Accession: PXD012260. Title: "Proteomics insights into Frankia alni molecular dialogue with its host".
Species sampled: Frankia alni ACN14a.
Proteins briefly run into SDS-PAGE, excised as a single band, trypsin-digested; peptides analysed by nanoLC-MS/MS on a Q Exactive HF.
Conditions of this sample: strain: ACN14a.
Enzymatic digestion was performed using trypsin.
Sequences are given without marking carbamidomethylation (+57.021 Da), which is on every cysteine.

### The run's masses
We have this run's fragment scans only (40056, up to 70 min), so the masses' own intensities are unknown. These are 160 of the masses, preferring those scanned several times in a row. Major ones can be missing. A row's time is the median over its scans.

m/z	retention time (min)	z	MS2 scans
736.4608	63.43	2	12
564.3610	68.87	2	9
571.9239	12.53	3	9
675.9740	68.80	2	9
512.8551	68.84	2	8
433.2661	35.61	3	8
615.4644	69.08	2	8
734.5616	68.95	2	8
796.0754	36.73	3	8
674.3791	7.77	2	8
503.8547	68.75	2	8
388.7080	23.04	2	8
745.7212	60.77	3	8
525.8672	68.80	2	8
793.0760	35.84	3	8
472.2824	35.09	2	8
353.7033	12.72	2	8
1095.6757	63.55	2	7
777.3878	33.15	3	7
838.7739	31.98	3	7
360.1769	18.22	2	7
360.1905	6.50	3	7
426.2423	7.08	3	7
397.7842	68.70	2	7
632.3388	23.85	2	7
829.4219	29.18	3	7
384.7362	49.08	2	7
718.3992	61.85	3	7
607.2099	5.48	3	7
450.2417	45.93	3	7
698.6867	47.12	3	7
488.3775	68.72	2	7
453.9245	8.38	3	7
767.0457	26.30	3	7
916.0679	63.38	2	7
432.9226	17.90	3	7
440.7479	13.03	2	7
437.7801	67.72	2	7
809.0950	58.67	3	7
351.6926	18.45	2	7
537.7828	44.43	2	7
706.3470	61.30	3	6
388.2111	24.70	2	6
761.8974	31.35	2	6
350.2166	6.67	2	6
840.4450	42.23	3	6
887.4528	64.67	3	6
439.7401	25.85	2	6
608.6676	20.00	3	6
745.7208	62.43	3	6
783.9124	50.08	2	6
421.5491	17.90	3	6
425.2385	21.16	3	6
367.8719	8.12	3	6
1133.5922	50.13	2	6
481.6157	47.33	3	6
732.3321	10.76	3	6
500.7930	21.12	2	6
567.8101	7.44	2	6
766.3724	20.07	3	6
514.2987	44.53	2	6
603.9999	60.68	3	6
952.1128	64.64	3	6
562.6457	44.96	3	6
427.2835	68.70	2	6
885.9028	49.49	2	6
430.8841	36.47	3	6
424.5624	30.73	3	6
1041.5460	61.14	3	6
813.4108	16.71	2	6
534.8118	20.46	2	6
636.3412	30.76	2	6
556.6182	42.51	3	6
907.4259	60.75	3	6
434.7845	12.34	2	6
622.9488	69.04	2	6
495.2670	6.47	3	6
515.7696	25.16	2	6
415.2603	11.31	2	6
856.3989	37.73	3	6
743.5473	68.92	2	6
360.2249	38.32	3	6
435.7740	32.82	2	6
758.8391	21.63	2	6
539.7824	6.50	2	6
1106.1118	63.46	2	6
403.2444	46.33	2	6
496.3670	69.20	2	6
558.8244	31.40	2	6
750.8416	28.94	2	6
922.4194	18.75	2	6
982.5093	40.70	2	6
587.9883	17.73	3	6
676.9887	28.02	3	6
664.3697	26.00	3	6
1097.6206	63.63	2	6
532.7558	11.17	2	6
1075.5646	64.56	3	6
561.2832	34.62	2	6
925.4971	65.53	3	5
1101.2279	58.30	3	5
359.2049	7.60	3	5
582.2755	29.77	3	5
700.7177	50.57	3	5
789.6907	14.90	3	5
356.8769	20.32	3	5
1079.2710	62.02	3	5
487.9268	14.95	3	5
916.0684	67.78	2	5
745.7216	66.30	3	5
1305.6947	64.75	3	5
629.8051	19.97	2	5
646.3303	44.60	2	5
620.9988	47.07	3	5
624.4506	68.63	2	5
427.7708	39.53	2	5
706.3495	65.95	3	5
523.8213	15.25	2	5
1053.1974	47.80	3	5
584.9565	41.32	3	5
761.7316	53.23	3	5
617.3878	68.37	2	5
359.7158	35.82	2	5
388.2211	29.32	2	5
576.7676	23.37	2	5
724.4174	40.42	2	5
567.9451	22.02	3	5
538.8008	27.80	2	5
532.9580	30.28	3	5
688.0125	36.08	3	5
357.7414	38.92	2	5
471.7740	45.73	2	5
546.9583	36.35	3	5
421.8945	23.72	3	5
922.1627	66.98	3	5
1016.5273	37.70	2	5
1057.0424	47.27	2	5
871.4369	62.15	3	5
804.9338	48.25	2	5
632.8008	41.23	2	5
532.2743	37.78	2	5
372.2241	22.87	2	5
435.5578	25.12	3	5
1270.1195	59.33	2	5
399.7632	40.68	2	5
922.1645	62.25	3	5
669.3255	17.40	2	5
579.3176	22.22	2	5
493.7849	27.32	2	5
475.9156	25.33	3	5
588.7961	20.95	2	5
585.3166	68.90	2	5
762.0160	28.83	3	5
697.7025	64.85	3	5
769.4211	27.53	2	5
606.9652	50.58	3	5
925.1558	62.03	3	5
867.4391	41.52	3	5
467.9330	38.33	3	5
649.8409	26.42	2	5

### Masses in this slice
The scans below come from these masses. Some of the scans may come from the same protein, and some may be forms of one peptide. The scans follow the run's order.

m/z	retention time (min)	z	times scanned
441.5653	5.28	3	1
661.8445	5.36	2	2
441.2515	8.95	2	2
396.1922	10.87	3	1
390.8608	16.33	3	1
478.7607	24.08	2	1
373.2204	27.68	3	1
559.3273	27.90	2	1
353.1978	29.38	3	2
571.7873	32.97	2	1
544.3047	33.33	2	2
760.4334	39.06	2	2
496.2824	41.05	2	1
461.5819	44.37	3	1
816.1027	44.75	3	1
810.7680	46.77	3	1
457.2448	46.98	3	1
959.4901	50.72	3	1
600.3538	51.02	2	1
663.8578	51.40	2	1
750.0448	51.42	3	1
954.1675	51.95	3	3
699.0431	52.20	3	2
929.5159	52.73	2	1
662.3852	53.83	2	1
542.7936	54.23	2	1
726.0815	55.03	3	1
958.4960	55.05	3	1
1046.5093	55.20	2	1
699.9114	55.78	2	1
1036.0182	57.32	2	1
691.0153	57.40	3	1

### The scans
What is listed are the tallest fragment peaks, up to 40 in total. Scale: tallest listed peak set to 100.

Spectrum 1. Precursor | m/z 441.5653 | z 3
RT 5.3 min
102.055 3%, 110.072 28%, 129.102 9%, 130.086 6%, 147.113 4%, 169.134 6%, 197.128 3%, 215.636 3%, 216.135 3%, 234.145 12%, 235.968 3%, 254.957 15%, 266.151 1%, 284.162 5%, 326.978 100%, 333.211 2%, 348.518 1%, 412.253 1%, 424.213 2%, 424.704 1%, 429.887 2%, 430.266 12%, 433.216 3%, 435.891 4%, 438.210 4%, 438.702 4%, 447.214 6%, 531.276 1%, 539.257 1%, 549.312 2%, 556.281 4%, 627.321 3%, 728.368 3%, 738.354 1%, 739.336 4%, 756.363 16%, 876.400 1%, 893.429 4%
Putative peptide: QVRGDAEHPVSK 99%
Source protein: Dehydrogenase (FRAAL0440, Q0RTI3)
Fragment annotation: 102.055 -> E immonium; 110.072 -> H immonium; 129.102 -> y1-H2O; 130.086 -> y1-NH3; 147.113 -> y1; 169.134 -> int(PV-CO); 197.128 -> int(PV); 215.636 -> y4^2; 216.135 -> y2-H2O; 234.145 -> y2; 284.162 -> y5^2; 333.211 -> y3; 412.253 -> y4-H2O; 430.266 -> y4; 435.891 -> precursor-NH3^3; 438.210 -> b8-H2O^2; 438.702 -> b8-NH3^2; 447.214 -> b8^2; 539.257 -> b5-NH3; 549.312 -> y5-H2O; 556.281 -> b5; 627.321 -> b6; 728.368 -> a7; 738.354 -> b7-H2O; 739.336 -> b7-NH3; 756.363 -> b7; 876.400 -> b8-NH3; 893.429 -> b8

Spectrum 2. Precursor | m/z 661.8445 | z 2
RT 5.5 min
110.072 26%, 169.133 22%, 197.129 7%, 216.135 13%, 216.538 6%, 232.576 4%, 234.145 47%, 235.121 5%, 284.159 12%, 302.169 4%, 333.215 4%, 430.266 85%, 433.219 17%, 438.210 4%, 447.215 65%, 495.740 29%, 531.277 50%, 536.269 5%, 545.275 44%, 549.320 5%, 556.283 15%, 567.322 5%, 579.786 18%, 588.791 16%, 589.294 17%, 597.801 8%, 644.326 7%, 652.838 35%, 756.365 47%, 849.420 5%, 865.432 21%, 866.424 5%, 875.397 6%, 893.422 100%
Same neutral mass as scan 1, at another charge and at about the same time. Shared peaks include that scan's b5, b7, b8, b8^2, y2, y3 and y4.
Putative peptide: QVRGDAEHPVSK 99%
Source protein: Dehydrogenase (FRAAL0440, Q0RTI3)
Fragment annotation: 110.072 -> H immonium; 169.133 -> int(PV-CO); 197.129 -> int(PV); 216.135 -> y2-H2O; 234.145 -> y2; 284.159 -> int(PVS); 333.215 -> y3; 430.266 -> y4; 438.210 -> b8-H2O^2; 447.215 -> b8^2; 495.740 -> b9^2; 536.269 -> b10-H2O^2; 545.275 -> b10^2; 549.320 -> y5-H2O; 556.283 -> b5; 567.322 -> y5; 579.786 -> b11-H2O^2; 588.791 -> b11^2; 589.294 -> b11^2 M+1; 652.838 -> precursor-H2O^2; 756.365 -> b7; 865.432 -> a8; 893.422 -> b8

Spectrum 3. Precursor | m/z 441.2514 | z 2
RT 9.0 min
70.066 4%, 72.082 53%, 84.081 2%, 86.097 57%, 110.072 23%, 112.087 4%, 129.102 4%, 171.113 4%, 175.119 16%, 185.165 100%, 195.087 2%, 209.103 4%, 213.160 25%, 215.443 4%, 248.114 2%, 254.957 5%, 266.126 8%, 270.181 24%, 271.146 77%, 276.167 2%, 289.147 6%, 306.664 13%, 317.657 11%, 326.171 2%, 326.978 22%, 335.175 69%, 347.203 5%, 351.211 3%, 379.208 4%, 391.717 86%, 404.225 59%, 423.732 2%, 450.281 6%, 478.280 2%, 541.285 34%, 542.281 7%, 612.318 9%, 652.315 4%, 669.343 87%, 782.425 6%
Putative peptide: VLGAHGATR 99%
Source protein: Dehydrogenase (FRAAL0440, Q0RTI3)
Fragment annotation: 72.082 -> V immonium; 86.097 -> L/I immonium; 110.072 -> H immonium; 112.087 -> R-NH3 immonium; 171.113 -> int(LG); 175.119 -> y1; 185.165 -> a2; 195.087 -> int(HG); 209.103 -> int(AH); 213.160 -> b2; 266.126 -> int(GAH); 270.181 -> b3; 271.146 -> y5^2; 276.167 -> y2; 306.664 -> y6^2; 326.171 -> y7-H2O^2; 335.175 -> y7^2; 347.203 -> y3; 379.208 -> int(LGAH); 391.717 -> y8^2; 404.225 -> y4; 450.281 -> a5; 478.280 -> b5; 541.285 -> y5; 612.318 -> y6; 652.315 -> y7-NH3; 669.343 -> y7; 782.425 -> y8

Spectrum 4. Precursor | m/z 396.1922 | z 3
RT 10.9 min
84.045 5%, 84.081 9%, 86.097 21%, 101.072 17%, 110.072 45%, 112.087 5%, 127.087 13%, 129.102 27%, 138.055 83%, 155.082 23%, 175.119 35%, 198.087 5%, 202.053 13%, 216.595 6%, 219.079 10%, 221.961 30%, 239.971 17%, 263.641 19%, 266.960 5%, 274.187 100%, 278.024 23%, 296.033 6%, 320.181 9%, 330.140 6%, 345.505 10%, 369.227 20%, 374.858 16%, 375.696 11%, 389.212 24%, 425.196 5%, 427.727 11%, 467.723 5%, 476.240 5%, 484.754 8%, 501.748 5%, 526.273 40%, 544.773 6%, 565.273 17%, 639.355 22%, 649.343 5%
Putative peptide: AM[+15.9949]NSQLHDVR 99%
Source protein: Dehydrogenase (FRAAL0440, Q0RTI3)
Fragment annotation: 84.045 -> Q-NH3 immonium; 86.097 -> L/I immonium; 101.072 -> Q immonium; 110.072 -> H immonium; 112.087 -> R-NH3 immonium; 155.082 -> b2-CH4SO; 175.119 -> y1; 219.079 -> b2; 263.641 -> y4^2; 274.187 -> y2; 320.181 -> y5^2; 330.140 -> int(NSQ); 374.858 -> precursor-CH4SO^3; 375.696 -> y6-NH3^2; 389.212 -> y3; 427.727 -> y7^2; 476.240 -> y8-NH3^2; 484.754 -> y8^2; 526.273 -> y4; 639.355 -> y5

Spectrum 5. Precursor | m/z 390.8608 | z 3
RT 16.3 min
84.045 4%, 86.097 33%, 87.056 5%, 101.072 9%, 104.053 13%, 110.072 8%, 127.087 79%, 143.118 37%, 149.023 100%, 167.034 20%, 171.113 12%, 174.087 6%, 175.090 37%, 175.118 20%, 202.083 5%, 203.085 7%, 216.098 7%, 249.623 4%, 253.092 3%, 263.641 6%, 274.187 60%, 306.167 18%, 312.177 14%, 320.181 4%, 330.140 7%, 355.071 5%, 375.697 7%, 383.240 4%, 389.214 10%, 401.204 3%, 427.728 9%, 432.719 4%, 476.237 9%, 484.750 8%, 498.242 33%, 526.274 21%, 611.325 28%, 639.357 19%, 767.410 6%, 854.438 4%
Against scan 4, this peptide measures about 15.99 Da lighter. The peaks in common include scan 4's y2, y3, y4, y4^2, y5, y5^2, y7^2 and y8^2. Moved by the same mass: scan 4's b2 to 203.085.
Putative peptide: AMNSQLHDVR 99%
Source protein: Dehydrogenase (FRAAL0440, Q0RTI3)
Fragment annotation: 84.045 -> Q-NH3 immonium; 86.097 -> L/I immonium; 87.056 -> N immonium; 101.072 -> Q immonium; 104.053 -> M immonium; 110.072 -> H immonium; 174.087 -> int(NS-CO); 175.090 -> a2; 175.118 -> y1; 202.083 -> int(NS); 203.085 -> b2; 216.098 -> int(SQ); 253.092 -> int(HD); 263.641 -> y4^2; 274.187 -> y2; 320.181 -> y5^2; 330.140 -> int(NSQ); 375.697 -> y6-NH3^2; 389.214 -> y3; 427.728 -> y7^2; 476.237 -> y8-NH3^2; 484.750 -> y8^2; 526.274 -> y4; 639.357 -> y5; 767.410 -> y6

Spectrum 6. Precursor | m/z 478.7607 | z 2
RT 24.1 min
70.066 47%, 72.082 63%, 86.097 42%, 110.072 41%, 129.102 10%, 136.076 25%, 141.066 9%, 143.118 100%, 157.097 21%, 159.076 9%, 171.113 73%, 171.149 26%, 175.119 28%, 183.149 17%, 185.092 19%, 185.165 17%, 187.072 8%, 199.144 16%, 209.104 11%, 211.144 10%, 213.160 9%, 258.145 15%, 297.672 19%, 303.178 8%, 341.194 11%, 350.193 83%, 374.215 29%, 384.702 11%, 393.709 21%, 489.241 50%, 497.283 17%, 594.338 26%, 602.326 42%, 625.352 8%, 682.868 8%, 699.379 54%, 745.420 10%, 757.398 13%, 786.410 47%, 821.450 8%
Putative peptide: AVSPLDAQR 99%
Source protein: Dehydrogenase (FRAAL0440, Q0RTI3)
Fragment annotation: 70.066 -> P immonium; 72.082 -> V immonium; 86.097 -> L/I immonium; 143.118 -> a2; 157.097 -> int(SP-CO); 159.076 -> int(DA-CO); 171.113 -> b2; 175.119 -> y1; 183.149 -> int(PL-CO); 185.092 -> int(SP); 187.072 -> int(DA); 211.144 -> int(PL); 258.145 -> b3; 303.178 -> y2; 350.193 -> y6^2; 374.215 -> y3; 384.702 -> y7-H2O^2; 393.709 -> y7^2; 489.241 -> y4; 602.326 -> y5; 699.379 -> y6; 786.410 -> y7

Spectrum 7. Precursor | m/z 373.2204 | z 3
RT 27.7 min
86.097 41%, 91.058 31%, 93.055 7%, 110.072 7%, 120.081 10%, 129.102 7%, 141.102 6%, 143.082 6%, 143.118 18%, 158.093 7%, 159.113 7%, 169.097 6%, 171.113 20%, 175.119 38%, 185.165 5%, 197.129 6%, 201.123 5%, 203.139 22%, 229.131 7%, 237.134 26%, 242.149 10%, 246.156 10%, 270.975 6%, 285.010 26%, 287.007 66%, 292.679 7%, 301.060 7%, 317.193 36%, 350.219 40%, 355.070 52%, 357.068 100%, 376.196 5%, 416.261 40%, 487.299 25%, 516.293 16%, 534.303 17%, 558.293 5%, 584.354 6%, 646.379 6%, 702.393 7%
Putative peptide: VHLPSPAVAAR 99%
Source protein: Transcriptional regulator (GntR-family) (FRAAL4915, Q0RG33)
Fragment annotation: 86.097 -> L/I immonium; 110.072 -> H immonium; 141.102 -> int(PA-CO); 143.082 -> int(AA); 143.118 -> int(AV-CO); 158.093 -> y1-NH3; 169.097 -> int(PA); 171.113 -> int(AV); 175.119 -> y1; 229.131 -> y2-NH3; 237.134 -> b2; 242.149 -> int(AVA); 246.156 -> y2; 292.679 -> y6^2; 317.193 -> y3; 350.219 -> b3; 416.261 -> y4; 487.299 -> y5; 516.293 -> b5-H2O; 534.303 -> b5; 584.354 -> y6; 702.393 -> b7

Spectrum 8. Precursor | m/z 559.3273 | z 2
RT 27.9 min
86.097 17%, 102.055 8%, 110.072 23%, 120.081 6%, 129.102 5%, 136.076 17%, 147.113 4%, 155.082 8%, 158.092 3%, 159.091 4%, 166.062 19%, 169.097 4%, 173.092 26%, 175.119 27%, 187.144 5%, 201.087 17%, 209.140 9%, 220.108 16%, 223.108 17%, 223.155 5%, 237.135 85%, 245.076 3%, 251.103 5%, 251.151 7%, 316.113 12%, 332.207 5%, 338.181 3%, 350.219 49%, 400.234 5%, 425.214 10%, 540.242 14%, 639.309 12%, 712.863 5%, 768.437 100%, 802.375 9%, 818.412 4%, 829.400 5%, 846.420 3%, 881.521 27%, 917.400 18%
The same neutral mass as scan 7, in a different charge state and at about the same time. Recurring here: that scan's b2, b3 and y1.
Putative peptide: VHLPSPAVAAR 90%
Source protein: Transcriptional regulator (GntR-family) (FRAAL4915, Q0RG33)
Fragment annotation: 86.097 -> L/I immonium; 110.072 -> H immonium; 158.092 -> y1-NH3; 169.097 -> int(PA); 175.119 -> y1; 209.140 -> a2; 223.155 -> int(HL-CO); 237.135 -> b2; 251.151 -> int(HL); 332.207 -> b3-H2O; 350.219 -> b3; 768.437 -> y8; 881.521 -> y9
Probable second peptide in the scan: AEDYVDSYR, 2+, precursor 559.24. Ions: 201.087 -> b2; 316.113 -> b3; 338.181 -> y2; 425.214 -> y3; 540.242 -> y4; 639.309 -> y5; 802.375 -> y6; 917.400 -> y7

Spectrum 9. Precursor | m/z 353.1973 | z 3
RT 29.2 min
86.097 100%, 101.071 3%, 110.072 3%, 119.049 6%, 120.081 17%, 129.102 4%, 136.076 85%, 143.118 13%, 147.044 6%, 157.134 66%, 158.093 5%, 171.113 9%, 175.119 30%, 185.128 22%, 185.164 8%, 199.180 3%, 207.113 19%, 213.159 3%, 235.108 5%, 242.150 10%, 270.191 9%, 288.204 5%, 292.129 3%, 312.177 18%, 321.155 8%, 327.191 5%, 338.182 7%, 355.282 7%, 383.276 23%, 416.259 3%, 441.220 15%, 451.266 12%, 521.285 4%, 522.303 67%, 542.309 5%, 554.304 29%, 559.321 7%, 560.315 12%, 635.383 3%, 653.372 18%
Putative peptide: YAGLVLEHR 99%
Source protein: Transcriptional regulator (GntR-family) (FRAAL4915, Q0RG33)
Fragment annotation: 86.097 -> L/I immonium; 110.072 -> H immonium; 136.076 -> Y immonium; 143.118 -> int(GL-CO); 158.093 -> y1-NH3; 171.113 -> int(GL); 175.119 -> y1; 185.164 -> int(LV-CO); 207.113 -> a2; 213.159 -> int(LV); 235.108 -> b2; 242.150 -> int(AGL); 292.129 -> b3; 312.177 -> y2; 327.191 -> y5^2; 441.220 -> y3; 554.304 -> y4; 653.372 -> y5

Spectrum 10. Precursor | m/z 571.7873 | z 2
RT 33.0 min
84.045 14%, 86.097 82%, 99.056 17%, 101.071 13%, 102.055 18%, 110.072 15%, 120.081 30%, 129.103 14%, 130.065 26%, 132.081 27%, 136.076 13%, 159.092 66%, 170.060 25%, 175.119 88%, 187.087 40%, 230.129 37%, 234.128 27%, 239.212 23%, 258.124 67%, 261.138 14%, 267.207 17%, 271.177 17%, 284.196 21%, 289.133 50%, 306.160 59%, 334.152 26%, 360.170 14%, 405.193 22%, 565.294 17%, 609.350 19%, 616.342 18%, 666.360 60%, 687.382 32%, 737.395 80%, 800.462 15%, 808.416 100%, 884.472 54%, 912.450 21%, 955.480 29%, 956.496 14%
Putative peptide: WFAATTTTSR as its M+1 isotope 99%
Source protein: non-specific serine/threonine protein kinase (FRAAL6411, Q0RBZ6)
Fragment annotation: 120.081 -> F immonium; 159.092 -> W immonium; 175.119 -> y1; 306.160 -> a2; 334.152 -> b2; 405.193 -> b3; 565.294 -> y5; 808.416 -> y8; 955.480 -> y9

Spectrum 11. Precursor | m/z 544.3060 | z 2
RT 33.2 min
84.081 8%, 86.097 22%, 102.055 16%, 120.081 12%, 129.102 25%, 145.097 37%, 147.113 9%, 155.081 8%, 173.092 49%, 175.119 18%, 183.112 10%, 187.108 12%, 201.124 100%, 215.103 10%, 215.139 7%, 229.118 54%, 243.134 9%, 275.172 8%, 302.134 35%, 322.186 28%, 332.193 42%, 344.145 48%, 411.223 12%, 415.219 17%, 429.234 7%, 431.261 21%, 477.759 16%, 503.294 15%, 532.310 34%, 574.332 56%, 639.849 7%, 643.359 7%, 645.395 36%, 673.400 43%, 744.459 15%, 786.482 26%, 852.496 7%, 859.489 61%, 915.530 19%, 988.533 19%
Putative peptide: TAELVASQLR 90%
Source protein: Transcriptional regulator (GntR-family) (FRAAL4915, Q0RG33)
Fragment annotation: 86.097 -> L/I immonium; 102.055 -> E immonium; 145.097 -> a2; 155.081 -> b2-H2O; 173.092 -> b2; 175.119 -> y1; 302.134 -> b3; 415.219 -> b4; 503.294 -> y4; 574.332 -> y5; 673.400 -> y6; 786.482 -> y7; 915.530 -> y8
Probable second peptide in the scan: VEDVLTVGQK, 2+, precursor 544.30. Ions: 147.113 -> y1; 229.118 -> b2; 275.172 -> y2; 332.193 -> y3; 344.145 -> b3; 431.261 -> y4; 532.310 -> y5; 645.395 -> y6; 744.459 -> y7; 859.489 -> y8; 988.533 -> y9

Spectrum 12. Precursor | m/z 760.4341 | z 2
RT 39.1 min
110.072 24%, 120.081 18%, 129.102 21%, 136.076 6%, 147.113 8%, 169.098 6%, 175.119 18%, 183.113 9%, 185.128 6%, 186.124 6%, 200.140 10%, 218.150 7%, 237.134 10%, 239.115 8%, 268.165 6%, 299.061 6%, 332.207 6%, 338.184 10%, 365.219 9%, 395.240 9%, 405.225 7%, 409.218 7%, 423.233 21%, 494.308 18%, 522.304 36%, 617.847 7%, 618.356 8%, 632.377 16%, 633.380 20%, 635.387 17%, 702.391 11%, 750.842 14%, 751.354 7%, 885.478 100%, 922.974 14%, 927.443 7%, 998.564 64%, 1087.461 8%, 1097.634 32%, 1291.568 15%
Putative peptide: LATHVLPSVGQLER 90%
Source protein: Dehydrogenase (FRAAL0440, Q0RTI3)
Fragment annotation: 110.072 -> H immonium; 175.119 -> y1; 185.128 -> b2; 237.134 -> int(HV); 239.115 -> int(TH); 268.165 -> b3-H2O; 338.184 -> int(THV); 395.240 -> a4; 405.225 -> b4-H2O; 409.218 -> int(ATHV); 423.233 -> b4; 494.308 -> a5; 522.304 -> b5; 617.847 -> y11^2; 635.387 -> b6; 885.478 -> y8; 998.564 -> y9; 1097.634 -> y10

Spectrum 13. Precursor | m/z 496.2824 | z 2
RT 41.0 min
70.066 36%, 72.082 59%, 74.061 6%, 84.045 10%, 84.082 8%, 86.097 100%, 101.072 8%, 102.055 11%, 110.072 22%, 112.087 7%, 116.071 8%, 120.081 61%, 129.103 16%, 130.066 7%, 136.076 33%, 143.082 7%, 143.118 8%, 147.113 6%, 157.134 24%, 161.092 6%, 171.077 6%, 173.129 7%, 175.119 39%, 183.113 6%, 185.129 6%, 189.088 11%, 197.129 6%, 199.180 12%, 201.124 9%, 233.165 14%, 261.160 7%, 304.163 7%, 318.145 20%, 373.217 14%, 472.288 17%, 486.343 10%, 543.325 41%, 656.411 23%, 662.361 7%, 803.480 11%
Putative peptide: STFLAVPTR 99%
Source protein: ABC-2 type transport system permease protein (FRAAL6618, Q0RBE5)
Fragment annotation: 70.066 -> P immonium; 72.082 -> V immonium; 74.061 -> T immonium; 86.097 -> L/I immonium; 112.087 -> R-NH3 immonium; 120.081 -> F immonium; 157.134 -> int(LA-CO); 161.092 -> a2; 171.077 -> b2-H2O; 175.119 -> y1; 185.129 -> int(LA); 189.088 -> b2; 197.129 -> int(VP); 233.165 -> int(FL-CO); 261.160 -> int(FL); 318.145 -> b3-H2O; 373.217 -> y3; 472.288 -> y4; 543.325 -> y5; 656.411 -> y6; 803.480 -> y7

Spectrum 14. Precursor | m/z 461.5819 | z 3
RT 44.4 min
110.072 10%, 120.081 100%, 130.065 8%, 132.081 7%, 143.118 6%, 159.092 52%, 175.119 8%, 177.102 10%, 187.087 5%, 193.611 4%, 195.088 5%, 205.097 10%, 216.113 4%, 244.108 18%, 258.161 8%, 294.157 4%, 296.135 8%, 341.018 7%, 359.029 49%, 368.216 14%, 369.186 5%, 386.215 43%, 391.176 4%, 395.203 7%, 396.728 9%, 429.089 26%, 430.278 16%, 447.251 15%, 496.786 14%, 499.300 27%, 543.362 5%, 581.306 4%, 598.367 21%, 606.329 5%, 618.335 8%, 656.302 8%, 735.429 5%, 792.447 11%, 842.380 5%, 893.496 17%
Putative peptide: FGWVTGHVLPGGR 99%
Source protein: Dehydrogenase (FRAAL0440, Q0RTI3)
Fragment annotation: 110.072 -> H immonium; 120.081 -> F immonium; 159.092 -> W immonium; 175.119 -> y1; 177.102 -> a2; 187.087 -> b2-H2O; 193.611 -> y4^2; 195.088 -> int(GH); 205.097 -> b2; 216.113 -> int(GW-CO); 244.108 -> int(GW); 294.157 -> int(GHV); 296.135 -> int(TGH); 368.216 -> y7^2; 369.186 -> y4-NH3; 386.215 -> y4; 391.176 -> b3; 395.203 -> int(VTGH); 396.728 -> y8^2; 447.251 -> y9^2; 496.786 -> y10^2; 499.300 -> y5; 598.367 -> y6; 618.335 -> y12^2; 735.429 -> y7; 792.447 -> y8; 893.496 -> y9

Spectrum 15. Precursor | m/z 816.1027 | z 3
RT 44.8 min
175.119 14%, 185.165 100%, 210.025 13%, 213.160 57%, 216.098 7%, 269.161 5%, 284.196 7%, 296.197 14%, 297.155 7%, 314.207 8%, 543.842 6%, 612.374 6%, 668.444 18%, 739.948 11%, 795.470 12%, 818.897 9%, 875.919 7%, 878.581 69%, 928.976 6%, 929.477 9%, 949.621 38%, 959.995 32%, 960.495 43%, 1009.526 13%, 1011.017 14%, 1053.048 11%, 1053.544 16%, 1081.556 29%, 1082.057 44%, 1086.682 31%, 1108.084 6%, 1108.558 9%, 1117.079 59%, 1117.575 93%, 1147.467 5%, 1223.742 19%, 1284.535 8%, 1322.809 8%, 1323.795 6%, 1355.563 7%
Putative peptide: LSLLVGINPIVSHGHTTSM[+15.9949]SNPR 60%
Source protein: Dehydrogenase (FRAAL0440, Q0RTI3), if the peptide is right
Fragment annotation: 175.119 -> y1; 296.197 -> b3-H2O; 314.207 -> b3; 818.897 -> y15^2; 875.919 -> y16^2

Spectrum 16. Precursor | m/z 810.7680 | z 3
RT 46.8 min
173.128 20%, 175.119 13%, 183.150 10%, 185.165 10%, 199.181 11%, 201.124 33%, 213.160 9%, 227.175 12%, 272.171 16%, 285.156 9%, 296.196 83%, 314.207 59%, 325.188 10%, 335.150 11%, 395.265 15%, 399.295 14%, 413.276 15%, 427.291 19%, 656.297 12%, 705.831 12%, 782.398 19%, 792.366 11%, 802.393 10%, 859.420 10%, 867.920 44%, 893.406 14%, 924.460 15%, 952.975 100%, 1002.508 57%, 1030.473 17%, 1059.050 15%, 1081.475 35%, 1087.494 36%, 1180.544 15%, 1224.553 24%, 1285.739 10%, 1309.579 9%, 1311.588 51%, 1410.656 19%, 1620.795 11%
Putative peptide: LSLLVGINPIVSHGHTTSMSNPR 99%
Source protein: Dehydrogenase (FRAAL0440, Q0RTI3)
Fragment annotation: 173.128 -> a2; 175.119 -> y1; 185.165 -> int(LV-CO); 199.181 -> int(LL-CO); 201.124 -> b2; 213.160 -> int(LV); 227.175 -> int(LL); 272.171 -> y2; 285.156 -> int(GIN); 296.196 -> b3-H2O; 314.207 -> b3; 325.188 -> int(INP); 399.295 -> a4; 413.276 -> int(SLLV); 427.291 -> b4; 656.297 -> y12^2; 705.831 -> y13^2; 792.366 -> y7; 802.393 -> y15-NH3^2; 867.920 -> y16^2; 924.460 -> y17^2; 952.975 -> y18^2; 1002.508 -> y19^2; 1030.473 -> y9; 1059.050 -> y20^2; 1087.494 -> y10; 1224.553 -> y11; 1311.588 -> y12; 1410.656 -> y13; 1620.795 -> y15

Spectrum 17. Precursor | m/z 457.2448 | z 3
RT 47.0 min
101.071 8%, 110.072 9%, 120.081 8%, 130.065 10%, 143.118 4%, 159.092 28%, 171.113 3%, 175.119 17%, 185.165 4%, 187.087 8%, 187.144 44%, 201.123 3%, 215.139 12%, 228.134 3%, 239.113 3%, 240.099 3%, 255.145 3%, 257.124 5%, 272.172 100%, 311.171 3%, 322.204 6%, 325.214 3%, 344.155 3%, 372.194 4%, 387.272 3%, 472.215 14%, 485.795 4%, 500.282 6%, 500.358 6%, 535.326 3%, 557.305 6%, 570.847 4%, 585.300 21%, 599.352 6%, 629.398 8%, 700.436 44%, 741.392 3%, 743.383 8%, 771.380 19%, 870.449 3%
Putative peptide: ERGELWVLDPR 99%
Source protein: Dehydrogenase (FRAAL0440, Q0RTI3)
Fragment annotation: 159.092 -> W immonium; 175.119 -> y1; 255.145 -> y2-NH3; 272.172 -> y2; 472.215 -> b4; 500.282 -> y4; 557.305 -> a5; 585.300 -> b5; 599.352 -> y5; 743.383 -> a6; 771.380 -> b6; 870.449 -> b7
Probable second peptide in the scan: TLAEIVLR, 2+, precursor 457.79. Ions: 215.139 -> b2; 387.272 -> y3; 500.358 -> y4; 629.398 -> y5; 700.436 -> y6

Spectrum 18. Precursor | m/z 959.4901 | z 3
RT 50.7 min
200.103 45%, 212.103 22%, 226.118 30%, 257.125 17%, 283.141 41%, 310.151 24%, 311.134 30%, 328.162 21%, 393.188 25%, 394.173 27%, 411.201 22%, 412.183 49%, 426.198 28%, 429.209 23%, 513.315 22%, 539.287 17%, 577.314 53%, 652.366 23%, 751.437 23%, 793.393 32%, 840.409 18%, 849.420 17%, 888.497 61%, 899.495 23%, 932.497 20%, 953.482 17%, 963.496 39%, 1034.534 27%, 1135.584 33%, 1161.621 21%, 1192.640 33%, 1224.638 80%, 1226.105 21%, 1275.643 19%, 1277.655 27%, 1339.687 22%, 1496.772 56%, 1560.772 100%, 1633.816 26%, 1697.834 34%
Putative peptide: QAGATPQAELLVHPADAATAGITDGVM[+15.9949]VR 90%
Source protein: Dehydrogenase (FRAAL0440, Q0RTI3)
Fragment annotation: 200.103 -> b2; 226.118 -> int(PQ); 257.125 -> b3; 310.151 -> b4-H2O; 311.134 -> b4-NH3; 328.162 -> b4; 411.201 -> b5-H2O; 412.183 -> b5-NH3; 426.198 -> int(PQAE); 429.209 -> b5; 513.315 -> y5-CH4SO; 539.287 -> int(PQAEL); 577.314 -> y5; 652.366 -> int(PQAELL); 793.393 -> y7; 840.409 -> y17-H2O^2; 849.420 -> y17^2; 899.495 -> y9-CH4SO; 953.482 -> precursor-H2O^3; 963.496 -> y9; 1034.534 -> y10; 1135.584 -> y11; 1161.621 -> b12-H2O; 1192.640 -> y24-CH4SO^2; 1224.638 -> y24^2; 1277.655 -> y13; 1496.772 -> y16-CH4SO; 1560.772 -> y16; 1697.834 -> y17

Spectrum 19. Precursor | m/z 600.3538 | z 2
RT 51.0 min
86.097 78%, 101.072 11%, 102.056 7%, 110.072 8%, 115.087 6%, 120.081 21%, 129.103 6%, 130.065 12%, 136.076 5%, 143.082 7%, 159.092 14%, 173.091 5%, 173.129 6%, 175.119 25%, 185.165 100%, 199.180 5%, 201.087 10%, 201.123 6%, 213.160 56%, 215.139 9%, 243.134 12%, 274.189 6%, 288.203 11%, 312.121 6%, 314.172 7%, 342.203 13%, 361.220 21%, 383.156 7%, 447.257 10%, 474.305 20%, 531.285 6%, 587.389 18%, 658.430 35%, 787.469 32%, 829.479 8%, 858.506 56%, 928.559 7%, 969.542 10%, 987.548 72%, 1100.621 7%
Putative peptide: VLEAEALISVR 99%
Source protein: Transcriptional regulator (GntR-family) (FRAAL4915, Q0RG33)
Fragment annotation: 86.097 -> L/I immonium; 102.056 -> E immonium; 173.091 -> int(EA-CO); 173.129 -> int(IS-CO); 175.119 -> y1; 185.165 -> a2; 201.087 -> int(EA); 201.123 -> int(IS); 213.160 -> b2; 215.139 -> int(LE-CO); 243.134 -> int(LE); 274.189 -> y2; 314.172 -> int(LEA); 342.203 -> b3; 361.220 -> y3; 474.305 -> y4; 587.389 -> y5; 658.430 -> y6; 787.469 -> y7; 858.506 -> y8; 969.542 -> y9-H2O; 987.548 -> y9

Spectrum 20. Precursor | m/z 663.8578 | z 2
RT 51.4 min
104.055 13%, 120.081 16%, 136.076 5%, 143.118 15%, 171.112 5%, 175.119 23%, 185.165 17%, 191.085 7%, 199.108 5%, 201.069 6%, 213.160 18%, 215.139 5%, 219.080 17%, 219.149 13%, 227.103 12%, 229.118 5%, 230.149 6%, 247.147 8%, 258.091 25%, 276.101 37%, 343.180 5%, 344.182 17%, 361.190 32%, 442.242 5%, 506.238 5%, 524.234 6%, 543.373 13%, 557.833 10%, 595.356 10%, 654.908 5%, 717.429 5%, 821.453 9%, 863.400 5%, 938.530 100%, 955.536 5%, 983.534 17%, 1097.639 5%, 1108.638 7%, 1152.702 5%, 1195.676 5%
Putative peptide: MSGIPVRLEPEV 90%
Source protein: Dehydrogenase (FRAAL0440, Q0RTI3)
Fragment annotation: 104.055 -> M immonium; 143.118 -> int(GI-CO); 171.112 -> int(GI); 191.085 -> a2; 199.108 -> int(EP-CO); 201.069 -> b2-H2O; 219.080 -> b2; 227.103 -> int(EP); 229.118 -> y2-H2O; 258.091 -> b3-H2O; 276.101 -> b3; 344.182 -> y3; 595.356 -> int(PVRLE); 938.530 -> y8; 955.536 -> a9; 983.534 -> b9; 1108.638 -> y10; 1195.676 -> y11

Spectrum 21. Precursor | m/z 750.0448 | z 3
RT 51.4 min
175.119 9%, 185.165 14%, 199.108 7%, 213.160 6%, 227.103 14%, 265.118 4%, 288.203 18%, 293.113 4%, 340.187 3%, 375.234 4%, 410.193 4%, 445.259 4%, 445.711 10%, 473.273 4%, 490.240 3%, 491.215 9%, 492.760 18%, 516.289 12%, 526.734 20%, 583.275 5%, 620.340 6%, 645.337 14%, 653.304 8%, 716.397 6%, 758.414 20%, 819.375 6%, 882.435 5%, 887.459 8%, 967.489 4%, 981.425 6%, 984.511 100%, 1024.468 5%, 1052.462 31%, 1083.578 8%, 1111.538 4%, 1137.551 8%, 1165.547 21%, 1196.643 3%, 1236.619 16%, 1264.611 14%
Putative peptide: RFGEYPCAALVPEIEAGNVR 99%
Source protein: Dehydrogenase (FRAAL0440, Q0RTI3)
Fragment annotation: 175.119 -> y1; 185.165 -> int(LV-CO); 199.108 -> int(PE-CO); 213.160 -> int(LV); 227.103 -> int(PE); 265.118 -> int(EY-CO); 293.113 -> int(EY); 340.187 -> int(PEI); 490.240 -> b4; 491.215 -> b8^2; 492.760 -> y9^2; 516.289 -> y5; 526.734 -> b9^2; 583.275 -> b10^2; 645.337 -> y6; 653.304 -> b5; 758.414 -> y7; 887.459 -> y8; 967.489 -> y9-NH3; 981.425 -> b8; 984.511 -> y9; 1024.468 -> a9; 1052.462 -> b9; 1083.578 -> y10; 1137.551 -> a10; 1165.547 -> b10; 1236.619 -> a11; 1264.611 -> b11

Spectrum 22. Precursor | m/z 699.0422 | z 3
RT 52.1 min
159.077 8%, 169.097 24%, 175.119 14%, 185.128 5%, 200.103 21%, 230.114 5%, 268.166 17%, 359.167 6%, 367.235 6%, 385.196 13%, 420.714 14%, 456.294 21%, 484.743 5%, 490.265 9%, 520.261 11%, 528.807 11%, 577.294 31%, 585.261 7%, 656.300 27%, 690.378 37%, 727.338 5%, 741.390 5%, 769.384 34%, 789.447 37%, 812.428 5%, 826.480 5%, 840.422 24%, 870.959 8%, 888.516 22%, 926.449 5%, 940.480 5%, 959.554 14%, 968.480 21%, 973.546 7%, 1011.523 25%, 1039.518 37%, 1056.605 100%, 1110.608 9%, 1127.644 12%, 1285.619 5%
Putative peptide: SRDPEALAQAPAVVLSSVER 99%
Source protein: Dehydrogenase (FRAAL0440, Q0RTI3)
Fragment annotation: 169.097 -> int(AP); 175.119 -> y1; 185.128 -> int(AL); 200.103 -> int(AQ); 268.166 -> int(PAV); 359.167 -> b3; 367.235 -> int(PAVV); 385.196 -> b7^2; 420.714 -> b8^2; 484.743 -> b9^2; 490.265 -> y4; 520.261 -> b10^2; 528.807 -> y10^2; 577.294 -> y5; 585.261 -> b5; 656.300 -> b6; 690.378 -> y6; 741.390 -> a7; 769.384 -> b7; 789.447 -> y7; 812.428 -> a8; 840.422 -> b8; 888.516 -> y8; 940.480 -> a9; 959.554 -> y9; 968.480 -> b9; 1011.523 -> a10; 1039.518 -> b10; 1056.605 -> y10; 1110.608 -> y11-NH3; 1127.644 -> y11
Probable second peptide in the scan: SAAQPDAAYIHFVGVDPALR, 3+, precursor 700.03. Ions: 159.077 -> b2; 230.114 -> b3; 456.294 -> y4; 826.480 -> y8; 973.546 -> y9

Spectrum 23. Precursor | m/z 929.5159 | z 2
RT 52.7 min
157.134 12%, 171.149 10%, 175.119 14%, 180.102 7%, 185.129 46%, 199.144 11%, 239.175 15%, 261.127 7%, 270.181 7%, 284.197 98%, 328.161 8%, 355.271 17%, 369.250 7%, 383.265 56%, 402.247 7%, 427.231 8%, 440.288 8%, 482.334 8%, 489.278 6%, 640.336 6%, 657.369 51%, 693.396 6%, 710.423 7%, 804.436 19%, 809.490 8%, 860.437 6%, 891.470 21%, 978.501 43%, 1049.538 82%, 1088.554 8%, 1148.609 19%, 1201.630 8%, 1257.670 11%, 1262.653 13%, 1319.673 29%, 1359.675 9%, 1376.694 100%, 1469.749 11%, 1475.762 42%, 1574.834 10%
Putative peptide: ALVVVGGNVASSFPASGGIR 99%
Source protein: Dehydrogenase (FRAAL0440, Q0RTI3)
Fragment annotation: 157.134 -> a2; 171.149 -> int(VV-CO); 175.119 -> y1; 185.129 -> b2; 199.144 -> int(VV); 284.197 -> b3; 328.161 -> int(VGGN); 355.271 -> a4; 383.265 -> b4; 402.247 -> y4; 482.334 -> b5; 489.278 -> y5; 640.336 -> y7-NH3; 657.369 -> y7; 693.396 -> b8-NH3; 710.423 -> b8; 804.436 -> y8; 809.490 -> b9; 891.470 -> y9; 978.501 -> y10; 1049.538 -> y11; 1148.609 -> y12; 1262.653 -> y13; 1319.673 -> y14; 1359.675 -> y15-NH3; 1376.694 -> y15; 1475.762 -> y16; 1574.834 -> y17

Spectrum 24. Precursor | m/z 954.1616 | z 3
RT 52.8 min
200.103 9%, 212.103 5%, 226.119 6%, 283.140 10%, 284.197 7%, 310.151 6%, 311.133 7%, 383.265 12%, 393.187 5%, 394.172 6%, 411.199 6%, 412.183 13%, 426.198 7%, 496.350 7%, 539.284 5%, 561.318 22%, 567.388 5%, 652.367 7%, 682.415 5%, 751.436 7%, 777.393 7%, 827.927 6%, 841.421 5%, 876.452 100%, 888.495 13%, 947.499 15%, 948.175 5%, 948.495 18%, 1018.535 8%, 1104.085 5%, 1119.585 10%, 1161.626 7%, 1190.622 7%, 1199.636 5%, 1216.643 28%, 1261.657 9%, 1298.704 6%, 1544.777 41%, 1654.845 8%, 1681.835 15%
Compared with scan 18, the neutral mass is about 15.99 Da lighter. Shared peaks include that scan's b2. Shifted by that mass: that scan's y5 to 561.318, y7 to 777.393, y9 to 947.499, y10 to 1018.535, y11 to 1119.585.
Putative peptide: QAGATPQAELLVHPADAATAGITDGVMVR 90%
Source protein: Dehydrogenase (FRAAL0440, Q0RTI3)
Fragment annotation: 200.103 -> b2; 226.119 -> int(PQ); 310.151 -> b4-H2O; 311.133 -> b4-NH3; 411.199 -> b5-H2O; 412.183 -> b5-NH3; 426.198 -> int(PQAE); 539.284 -> int(PQAEL); 561.318 -> y5; 652.367 -> int(PQAELL); 777.393 -> y7; 841.421 -> y17^2; 947.499 -> y9; 948.495 -> y9 M+1; 1018.535 -> y10; 1104.085 -> y22^2; 1119.585 -> y11; 1161.626 -> b12-H2O; 1190.622 -> y12; 1216.643 -> y24^2; 1261.657 -> y13; 1544.777 -> y16; 1681.835 -> y17

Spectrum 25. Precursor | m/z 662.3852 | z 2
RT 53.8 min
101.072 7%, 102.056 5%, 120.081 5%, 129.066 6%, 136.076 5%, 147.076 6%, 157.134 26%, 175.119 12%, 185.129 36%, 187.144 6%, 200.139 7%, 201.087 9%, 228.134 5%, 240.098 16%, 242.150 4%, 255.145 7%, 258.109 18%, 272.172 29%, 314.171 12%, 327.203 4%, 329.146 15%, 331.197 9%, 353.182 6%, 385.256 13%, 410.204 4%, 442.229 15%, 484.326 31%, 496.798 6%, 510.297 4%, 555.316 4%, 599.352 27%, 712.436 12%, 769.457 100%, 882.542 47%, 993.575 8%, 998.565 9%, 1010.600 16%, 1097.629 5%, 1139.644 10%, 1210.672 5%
Putative peptide: LAEQLGLDVLPR 99%
Source protein: Dehydrogenase (FRAAL0440, Q0RTI3)
Fragment annotation: 101.072 -> Q immonium; 102.056 -> E immonium; 157.134 -> a2; 175.119 -> y1; 185.129 -> b2; 201.087 -> int(AE); 240.098 -> int(EQ-H2O); 242.150 -> int(QL); 255.145 -> y2-NH3; 258.109 -> int(EQ); 272.172 -> y2; 314.171 -> b3; 329.146 -> int(AEQ); 385.256 -> y3; 442.229 -> b4; 484.326 -> y4; 496.798 -> y9-H2O^2; 555.316 -> b5; 599.352 -> y5; 712.436 -> y6; 769.457 -> y7; 882.542 -> y8; 993.575 -> y9-NH3; 1010.600 -> y9; 1139.644 -> y10; 1210.672 -> y11

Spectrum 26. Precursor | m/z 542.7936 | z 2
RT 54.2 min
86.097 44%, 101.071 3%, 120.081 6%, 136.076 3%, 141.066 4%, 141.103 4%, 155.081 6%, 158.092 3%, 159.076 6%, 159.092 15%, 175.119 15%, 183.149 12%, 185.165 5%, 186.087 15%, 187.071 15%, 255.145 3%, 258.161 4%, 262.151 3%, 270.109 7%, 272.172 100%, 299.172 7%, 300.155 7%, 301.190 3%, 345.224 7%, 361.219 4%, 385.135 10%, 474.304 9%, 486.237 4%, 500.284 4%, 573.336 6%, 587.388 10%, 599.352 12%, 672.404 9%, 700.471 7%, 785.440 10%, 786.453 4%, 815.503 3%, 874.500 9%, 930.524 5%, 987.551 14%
Relative to scan 17, the neutral mass is about 285.14 Da lighter. Shared peaks include that scan's y1, y2, y4 and y5. Shifted by that mass: that scan's b4 to 187.071 (b2 here), b5 to 300.155 (b3 here), b6 to 486.237 (b4 here).
Putative peptide: GELWVLDPR 99%
Source protein: Dehydrogenase (FRAAL0440, Q0RTI3)
Fragment annotation: 86.097 -> L/I immonium; 158.092 -> y1-NH3; 159.076 -> a2; 159.092 -> W immonium; 175.119 -> y1; 187.071 -> b2; 255.145 -> y2-NH3; 272.172 -> y2; 300.155 -> b3; 486.237 -> b4; 500.284 -> y4; 599.352 -> y5
Probable second peptide in the scan: ANLLVLDGLR, 2+, precursor 542.33. Ions: 186.087 -> b2; 299.172 -> b3; 345.224 -> y3; 573.336 -> y5; 672.404 -> y6

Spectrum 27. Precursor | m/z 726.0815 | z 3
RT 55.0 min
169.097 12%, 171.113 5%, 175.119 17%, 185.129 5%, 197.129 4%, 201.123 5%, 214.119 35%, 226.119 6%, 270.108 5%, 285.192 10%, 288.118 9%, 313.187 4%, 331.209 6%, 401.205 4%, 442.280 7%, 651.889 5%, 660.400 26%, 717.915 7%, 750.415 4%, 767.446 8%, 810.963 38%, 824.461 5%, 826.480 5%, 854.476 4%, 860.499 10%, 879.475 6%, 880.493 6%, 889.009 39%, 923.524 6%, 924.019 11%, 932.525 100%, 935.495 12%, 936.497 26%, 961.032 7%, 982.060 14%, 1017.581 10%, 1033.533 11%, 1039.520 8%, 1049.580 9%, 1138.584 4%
Putative peptide: AAAVSGVSVDQLHELLAAIRR 99%
Source protein: Dehydrogenase (FRAAL0440, Q0RTI3)
Fragment annotation: 171.113 -> int(AV); 175.119 -> y1; 185.129 -> int(LA); 214.119 -> b3; 285.192 -> a4; 313.187 -> b4; 651.889 -> y11-NH3^2; 660.400 -> y11^2; 717.915 -> y12^2; 767.446 -> y13^2; 810.963 -> y14^2; 860.499 -> y15^2; 880.493 -> y16-NH3^2; 889.009 -> y16^2; 924.019 -> y17-NH3^2; 932.525 -> y17^2; 982.060 -> y18^2; 1017.581 -> y19^2
Probable second peptide in the scan: ATDLLGGAVDYVVR, 2+, precursor 724.89. Ions: 288.118 -> b3; 401.205 -> b4; 750.415 -> y6; 935.495 -> y9

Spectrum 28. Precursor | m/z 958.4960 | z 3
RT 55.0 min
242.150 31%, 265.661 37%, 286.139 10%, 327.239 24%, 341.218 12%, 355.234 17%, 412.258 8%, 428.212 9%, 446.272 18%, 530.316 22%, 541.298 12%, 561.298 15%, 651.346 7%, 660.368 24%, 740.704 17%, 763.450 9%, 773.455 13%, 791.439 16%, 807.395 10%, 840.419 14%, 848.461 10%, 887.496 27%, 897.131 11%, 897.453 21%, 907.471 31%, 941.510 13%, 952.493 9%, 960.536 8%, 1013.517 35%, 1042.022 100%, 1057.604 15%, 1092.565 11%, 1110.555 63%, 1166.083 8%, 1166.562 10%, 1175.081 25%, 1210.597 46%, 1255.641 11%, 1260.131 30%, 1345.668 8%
Putative peptide: LAGIVAEHGPDAVAVFYATGAAFDAAGRR 90%
Source protein: Dehydrogenase (FRAAL0440, Q0RTI3)
Fragment annotation: 242.150 -> b3; 265.661 -> y5^2; 327.239 -> a4; 341.218 -> int(AGIV); 355.234 -> b4; 530.316 -> y5; 651.346 -> b14^2; 763.450 -> a8; 791.439 -> b8; 848.461 -> b9; 907.471 -> y18^2; 952.493 -> precursor-H2O^3; 1013.517 -> y20^2; 1042.022 -> y21^2; 1092.565 -> y11; 1110.555 -> y22^2; 1166.083 -> y23-H2O^2; 1166.562 -> y23-NH3^2; 1175.081 -> y23^2; 1210.597 -> y24^2; 1260.131 -> y25^2
Probable second peptide in the scan: LGDAALYVHTDVSDDDQVANLVDTAVR, 3+, precursor 958.14. Ions: 286.139 -> b3; 428.212 -> b5; 446.272 -> y4; 541.298 -> b6; 561.298 -> y5; 660.368 -> y6; 773.455 -> y7; 887.496 -> y8; 1057.604 -> y10

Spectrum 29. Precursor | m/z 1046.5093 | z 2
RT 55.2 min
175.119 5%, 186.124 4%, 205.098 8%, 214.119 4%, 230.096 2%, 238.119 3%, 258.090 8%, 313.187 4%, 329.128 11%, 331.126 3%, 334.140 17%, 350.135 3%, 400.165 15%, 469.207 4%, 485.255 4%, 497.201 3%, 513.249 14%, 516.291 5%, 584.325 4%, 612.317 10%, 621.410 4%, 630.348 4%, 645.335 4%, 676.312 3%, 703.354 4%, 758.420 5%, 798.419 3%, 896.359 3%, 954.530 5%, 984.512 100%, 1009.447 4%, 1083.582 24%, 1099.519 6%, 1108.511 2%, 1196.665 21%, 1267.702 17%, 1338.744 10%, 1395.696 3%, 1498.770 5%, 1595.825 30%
Compared with scan 21, the neutral mass is about 156.11 Da lighter. Shared peaks include scan 21's y1, y5, y6, y7, y9 and y10. Shifted by that mass: scan 21's b4 to 334.140 (b3 here), b5 to 497.201 (b4 here), b9 to 896.359 (b8 here), b10 to 1009.447 (b9 here), b11 to 1108.511 (b10 here).
Putative peptide: FGEYPCAALVPEIEAGNVR 99%
Source protein: Dehydrogenase (FRAAL0440, Q0RTI3)
Fragment annotation: 175.119 -> y1; 186.124 -> int(NV-CO); 205.098 -> b2; 214.119 -> int(NV); 230.096 -> int(PC-CO); 258.090 -> int(PC); 329.128 -> int(PCA); 334.140 -> b3; 350.135 -> int(GEY); 400.165 -> int(PCAA); 469.207 -> a4; 497.201 -> b4; 513.249 -> int(PCAAL); 516.291 -> y5; 612.317 -> int(PCAALV); 645.335 -> y6; 758.420 -> y7; 798.419 -> y15^2; 896.359 -> b8; 984.512 -> y9; 1009.447 -> b9; 1083.582 -> y10; 1108.511 -> b10; 1196.665 -> y11; 1267.702 -> y12; 1338.744 -> y13; 1498.770 -> y14; 1595.825 -> y15

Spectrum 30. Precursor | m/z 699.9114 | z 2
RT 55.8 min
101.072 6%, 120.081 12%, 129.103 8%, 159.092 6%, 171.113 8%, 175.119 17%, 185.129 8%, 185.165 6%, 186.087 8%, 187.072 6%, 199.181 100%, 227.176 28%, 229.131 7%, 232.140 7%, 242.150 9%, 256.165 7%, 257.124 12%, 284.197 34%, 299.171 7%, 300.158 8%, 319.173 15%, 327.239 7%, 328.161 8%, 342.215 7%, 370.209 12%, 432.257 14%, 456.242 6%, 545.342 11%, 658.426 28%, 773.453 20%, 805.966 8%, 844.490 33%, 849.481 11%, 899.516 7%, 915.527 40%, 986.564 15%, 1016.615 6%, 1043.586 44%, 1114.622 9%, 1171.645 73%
Putative peptide: unknown

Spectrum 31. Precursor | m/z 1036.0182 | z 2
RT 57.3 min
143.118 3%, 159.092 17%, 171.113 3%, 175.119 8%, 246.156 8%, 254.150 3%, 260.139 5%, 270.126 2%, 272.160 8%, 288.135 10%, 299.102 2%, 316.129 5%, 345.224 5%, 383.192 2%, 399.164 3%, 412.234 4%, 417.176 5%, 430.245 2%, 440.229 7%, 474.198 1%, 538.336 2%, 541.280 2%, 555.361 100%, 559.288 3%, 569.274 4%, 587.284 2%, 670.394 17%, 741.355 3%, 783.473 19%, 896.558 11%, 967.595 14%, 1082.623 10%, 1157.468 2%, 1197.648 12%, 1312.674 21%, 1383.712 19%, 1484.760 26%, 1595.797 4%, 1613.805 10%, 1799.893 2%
Putative peptide: GLTWETADDDAIIDPIVAR 99%
Source protein: Dehydrogenase (FRAAL0440, Q0RTI3)
Fragment annotation: 143.118 -> a2; 159.092 -> W immonium; 171.113 -> b2; 175.119 -> y1; 246.156 -> y2; 254.150 -> b3-H2O; 260.139 -> int(TW-CO); 270.126 -> int(TW-H2O); 272.160 -> b3; 288.135 -> int(TW); 316.129 -> int(WE); 345.224 -> y3; 399.164 -> int(TWE-H2O); 417.176 -> int(TWE); 440.229 -> b4-H2O; 538.336 -> y5-NH3; 555.361 -> y5; 559.288 -> a5; 569.274 -> b5-H2O; 587.284 -> b5; 670.394 -> y6; 741.355 -> b7-H2O; 783.473 -> y7; 896.558 -> y8; 967.595 -> y9; 1082.623 -> y10; 1157.468 -> b11-H2O; 1197.648 -> y11; 1312.674 -> y12; 1383.712 -> y13; 1484.760 -> y14; 1595.797 -> y15-H2O; 1613.805 -> y15; 1799.893 -> y16

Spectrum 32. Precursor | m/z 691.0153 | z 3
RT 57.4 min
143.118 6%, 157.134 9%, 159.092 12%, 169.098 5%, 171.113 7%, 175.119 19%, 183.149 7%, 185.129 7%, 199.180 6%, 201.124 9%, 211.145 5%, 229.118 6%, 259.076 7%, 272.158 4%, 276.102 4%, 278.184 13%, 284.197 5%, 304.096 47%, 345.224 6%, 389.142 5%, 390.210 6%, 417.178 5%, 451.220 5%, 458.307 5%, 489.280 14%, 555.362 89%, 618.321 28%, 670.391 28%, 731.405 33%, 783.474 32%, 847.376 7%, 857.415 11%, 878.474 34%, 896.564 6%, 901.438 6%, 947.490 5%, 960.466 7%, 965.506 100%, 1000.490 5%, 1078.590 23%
The same neutral mass as scan 31, in a different charge state and at about the same time. Recurring here: that scan's b2, b3, y1, y3, y5, y6, y7 and y8.
Putative peptide: GLTWETADDDAIIDPIVAR 99%
Source protein: Dehydrogenase (FRAAL0440, Q0RTI3)
Fragment annotation: 143.118 -> a2; 159.092 -> W immonium; 171.113 -> b2; 175.119 -> y1; 272.158 -> b3; 278.184 -> y5^2; 284.197 -> int(IVA); 345.224 -> y3; 458.307 -> y4; 555.362 -> y5; 670.391 -> y6; 783.474 -> y7; 896.564 -> y8
Probable second peptide in the scan: DGMISFLEVNTR, 2+, precursor 691.34. Ions: 304.096 -> b3; 390.210 -> y3; 417.178 -> b4; 489.280 -> y4; 618.321 -> y5; 731.405 -> y6; 878.474 -> y7; 965.506 -> y8; 1078.590 -> y9

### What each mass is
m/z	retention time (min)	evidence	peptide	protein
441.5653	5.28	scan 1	QVRGDAEHPVSK	Dehydrogenase (Q0RTI3)
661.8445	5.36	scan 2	QVRGDAEHPVSK	Dehydrogenase (Q0RTI3)
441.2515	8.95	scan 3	VLGAHGATR	Dehydrogenase (Q0RTI3)
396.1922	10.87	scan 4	AM[+15.9949]NSQLHDVR	Dehydrogenase (Q0RTI3)
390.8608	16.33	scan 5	AMNSQLHDVR	Dehydrogenase (Q0RTI3)
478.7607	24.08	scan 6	AVSPLDAQR	Dehydrogenase (Q0RTI3)
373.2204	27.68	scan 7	VHLPSPAVAAR	Transcriptional regulator (GntR-family) (Q0RG33)
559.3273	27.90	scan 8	VHLPSPAVAAR	Transcriptional regulator (GntR-family) (Q0RG33)
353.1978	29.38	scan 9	YAGLVLEHR	Transcriptional regulator (GntR-family) (Q0RG33)
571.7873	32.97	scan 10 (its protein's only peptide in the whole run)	WFAATTTTSR as its M+1 isotope	non-specific serine/threonine protein kinase (Q0RBZ6) (rests on one peptide)
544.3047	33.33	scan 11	TAELVASQLR	Transcriptional regulator (GntR-family) (Q0RG33)
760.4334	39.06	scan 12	LATHVLPSVGQLER	Dehydrogenase (Q0RTI3)
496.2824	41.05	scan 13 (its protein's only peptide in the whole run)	STFLAVPTR	ABC-2 type transport system permease protein (Q0RBE5) (rests on one peptide)
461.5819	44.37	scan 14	FGWVTGHVLPGGR	Dehydrogenase (Q0RTI3)
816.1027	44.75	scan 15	LSLLVGINPIVSHGHTTSM[+15.9949]SNPR (uncertain)	Dehydrogenase (Q0RTI3), if the peptide is right
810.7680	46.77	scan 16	LSLLVGINPIVSHGHTTSMSNPR	Dehydrogenase (Q0RTI3)
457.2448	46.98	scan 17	ERGELWVLDPR	Dehydrogenase (Q0RTI3)
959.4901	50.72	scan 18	QAGATPQAELLVHPADAATAGITDGVM[+15.9949]VR	Dehydrogenase (Q0RTI3)
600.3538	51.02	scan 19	VLEAEALISVR	Transcriptional regulator (GntR-family) (Q0RG33)
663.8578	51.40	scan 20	MSGIPVRLEPEV	Dehydrogenase (Q0RTI3)
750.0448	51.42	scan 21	RFGEYPCAALVPEIEAGNVR	Dehydrogenase (Q0RTI3)
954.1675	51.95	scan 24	QAGATPQAELLVHPADAATAGITDGVMVR	Dehydrogenase (Q0RTI3)
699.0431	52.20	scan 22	SRDPEALAQAPAVVLSSVER	Dehydrogenase (Q0RTI3)
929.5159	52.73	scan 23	ALVVVGGNVASSFPASGGIR	Dehydrogenase (Q0RTI3)
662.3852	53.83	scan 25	LAEQLGLDVLPR	Dehydrogenase (Q0RTI3)
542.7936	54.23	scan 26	GELWVLDPR	Dehydrogenase (Q0RTI3)
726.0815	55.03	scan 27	AAAVSGVSVDQLHELLAAIRR	Dehydrogenase (Q0RTI3)
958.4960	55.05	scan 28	LAGIVAEHGPDAVAVFYATGAAFDAAGRR	Dehydrogenase (Q0RTI3)
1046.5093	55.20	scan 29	FGEYPCAALVPEIEAGNVR	Dehydrogenase (Q0RTI3)
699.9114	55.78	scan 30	unassigned	-
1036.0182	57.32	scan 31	GLTWETADDDAIIDPIVAR	Dehydrogenase (Q0RTI3)
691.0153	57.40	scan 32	GLTWETADDDAIIDPIVAR	Dehydrogenase (Q0RTI3)

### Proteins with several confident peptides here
- Scans 1, 2, 3, 4, 5, 6, 12, 14, 16, 17, 18, 20, 21, 22, 23, 24, 25, 26, 27, 28, 29, 31 and 32: 19 peptides of Dehydrogenase (FRAAL0440, Q0RTI3). These scans cover residues 62-73, 121-149, 198-220, 228-238, 291-320, 398-437, 459-472, 511-574, 613-660 and 704-715 of its 715 residues. Scan 15 may belong here too.
- Scans 7, 8, 9, 11 and 19: 4 peptides of Transcriptional regulator (GntR-family) (FRAAL4915, Q0RG33). These scans cover residues 10-19, 56-66 and 75-94 of its 263 residues.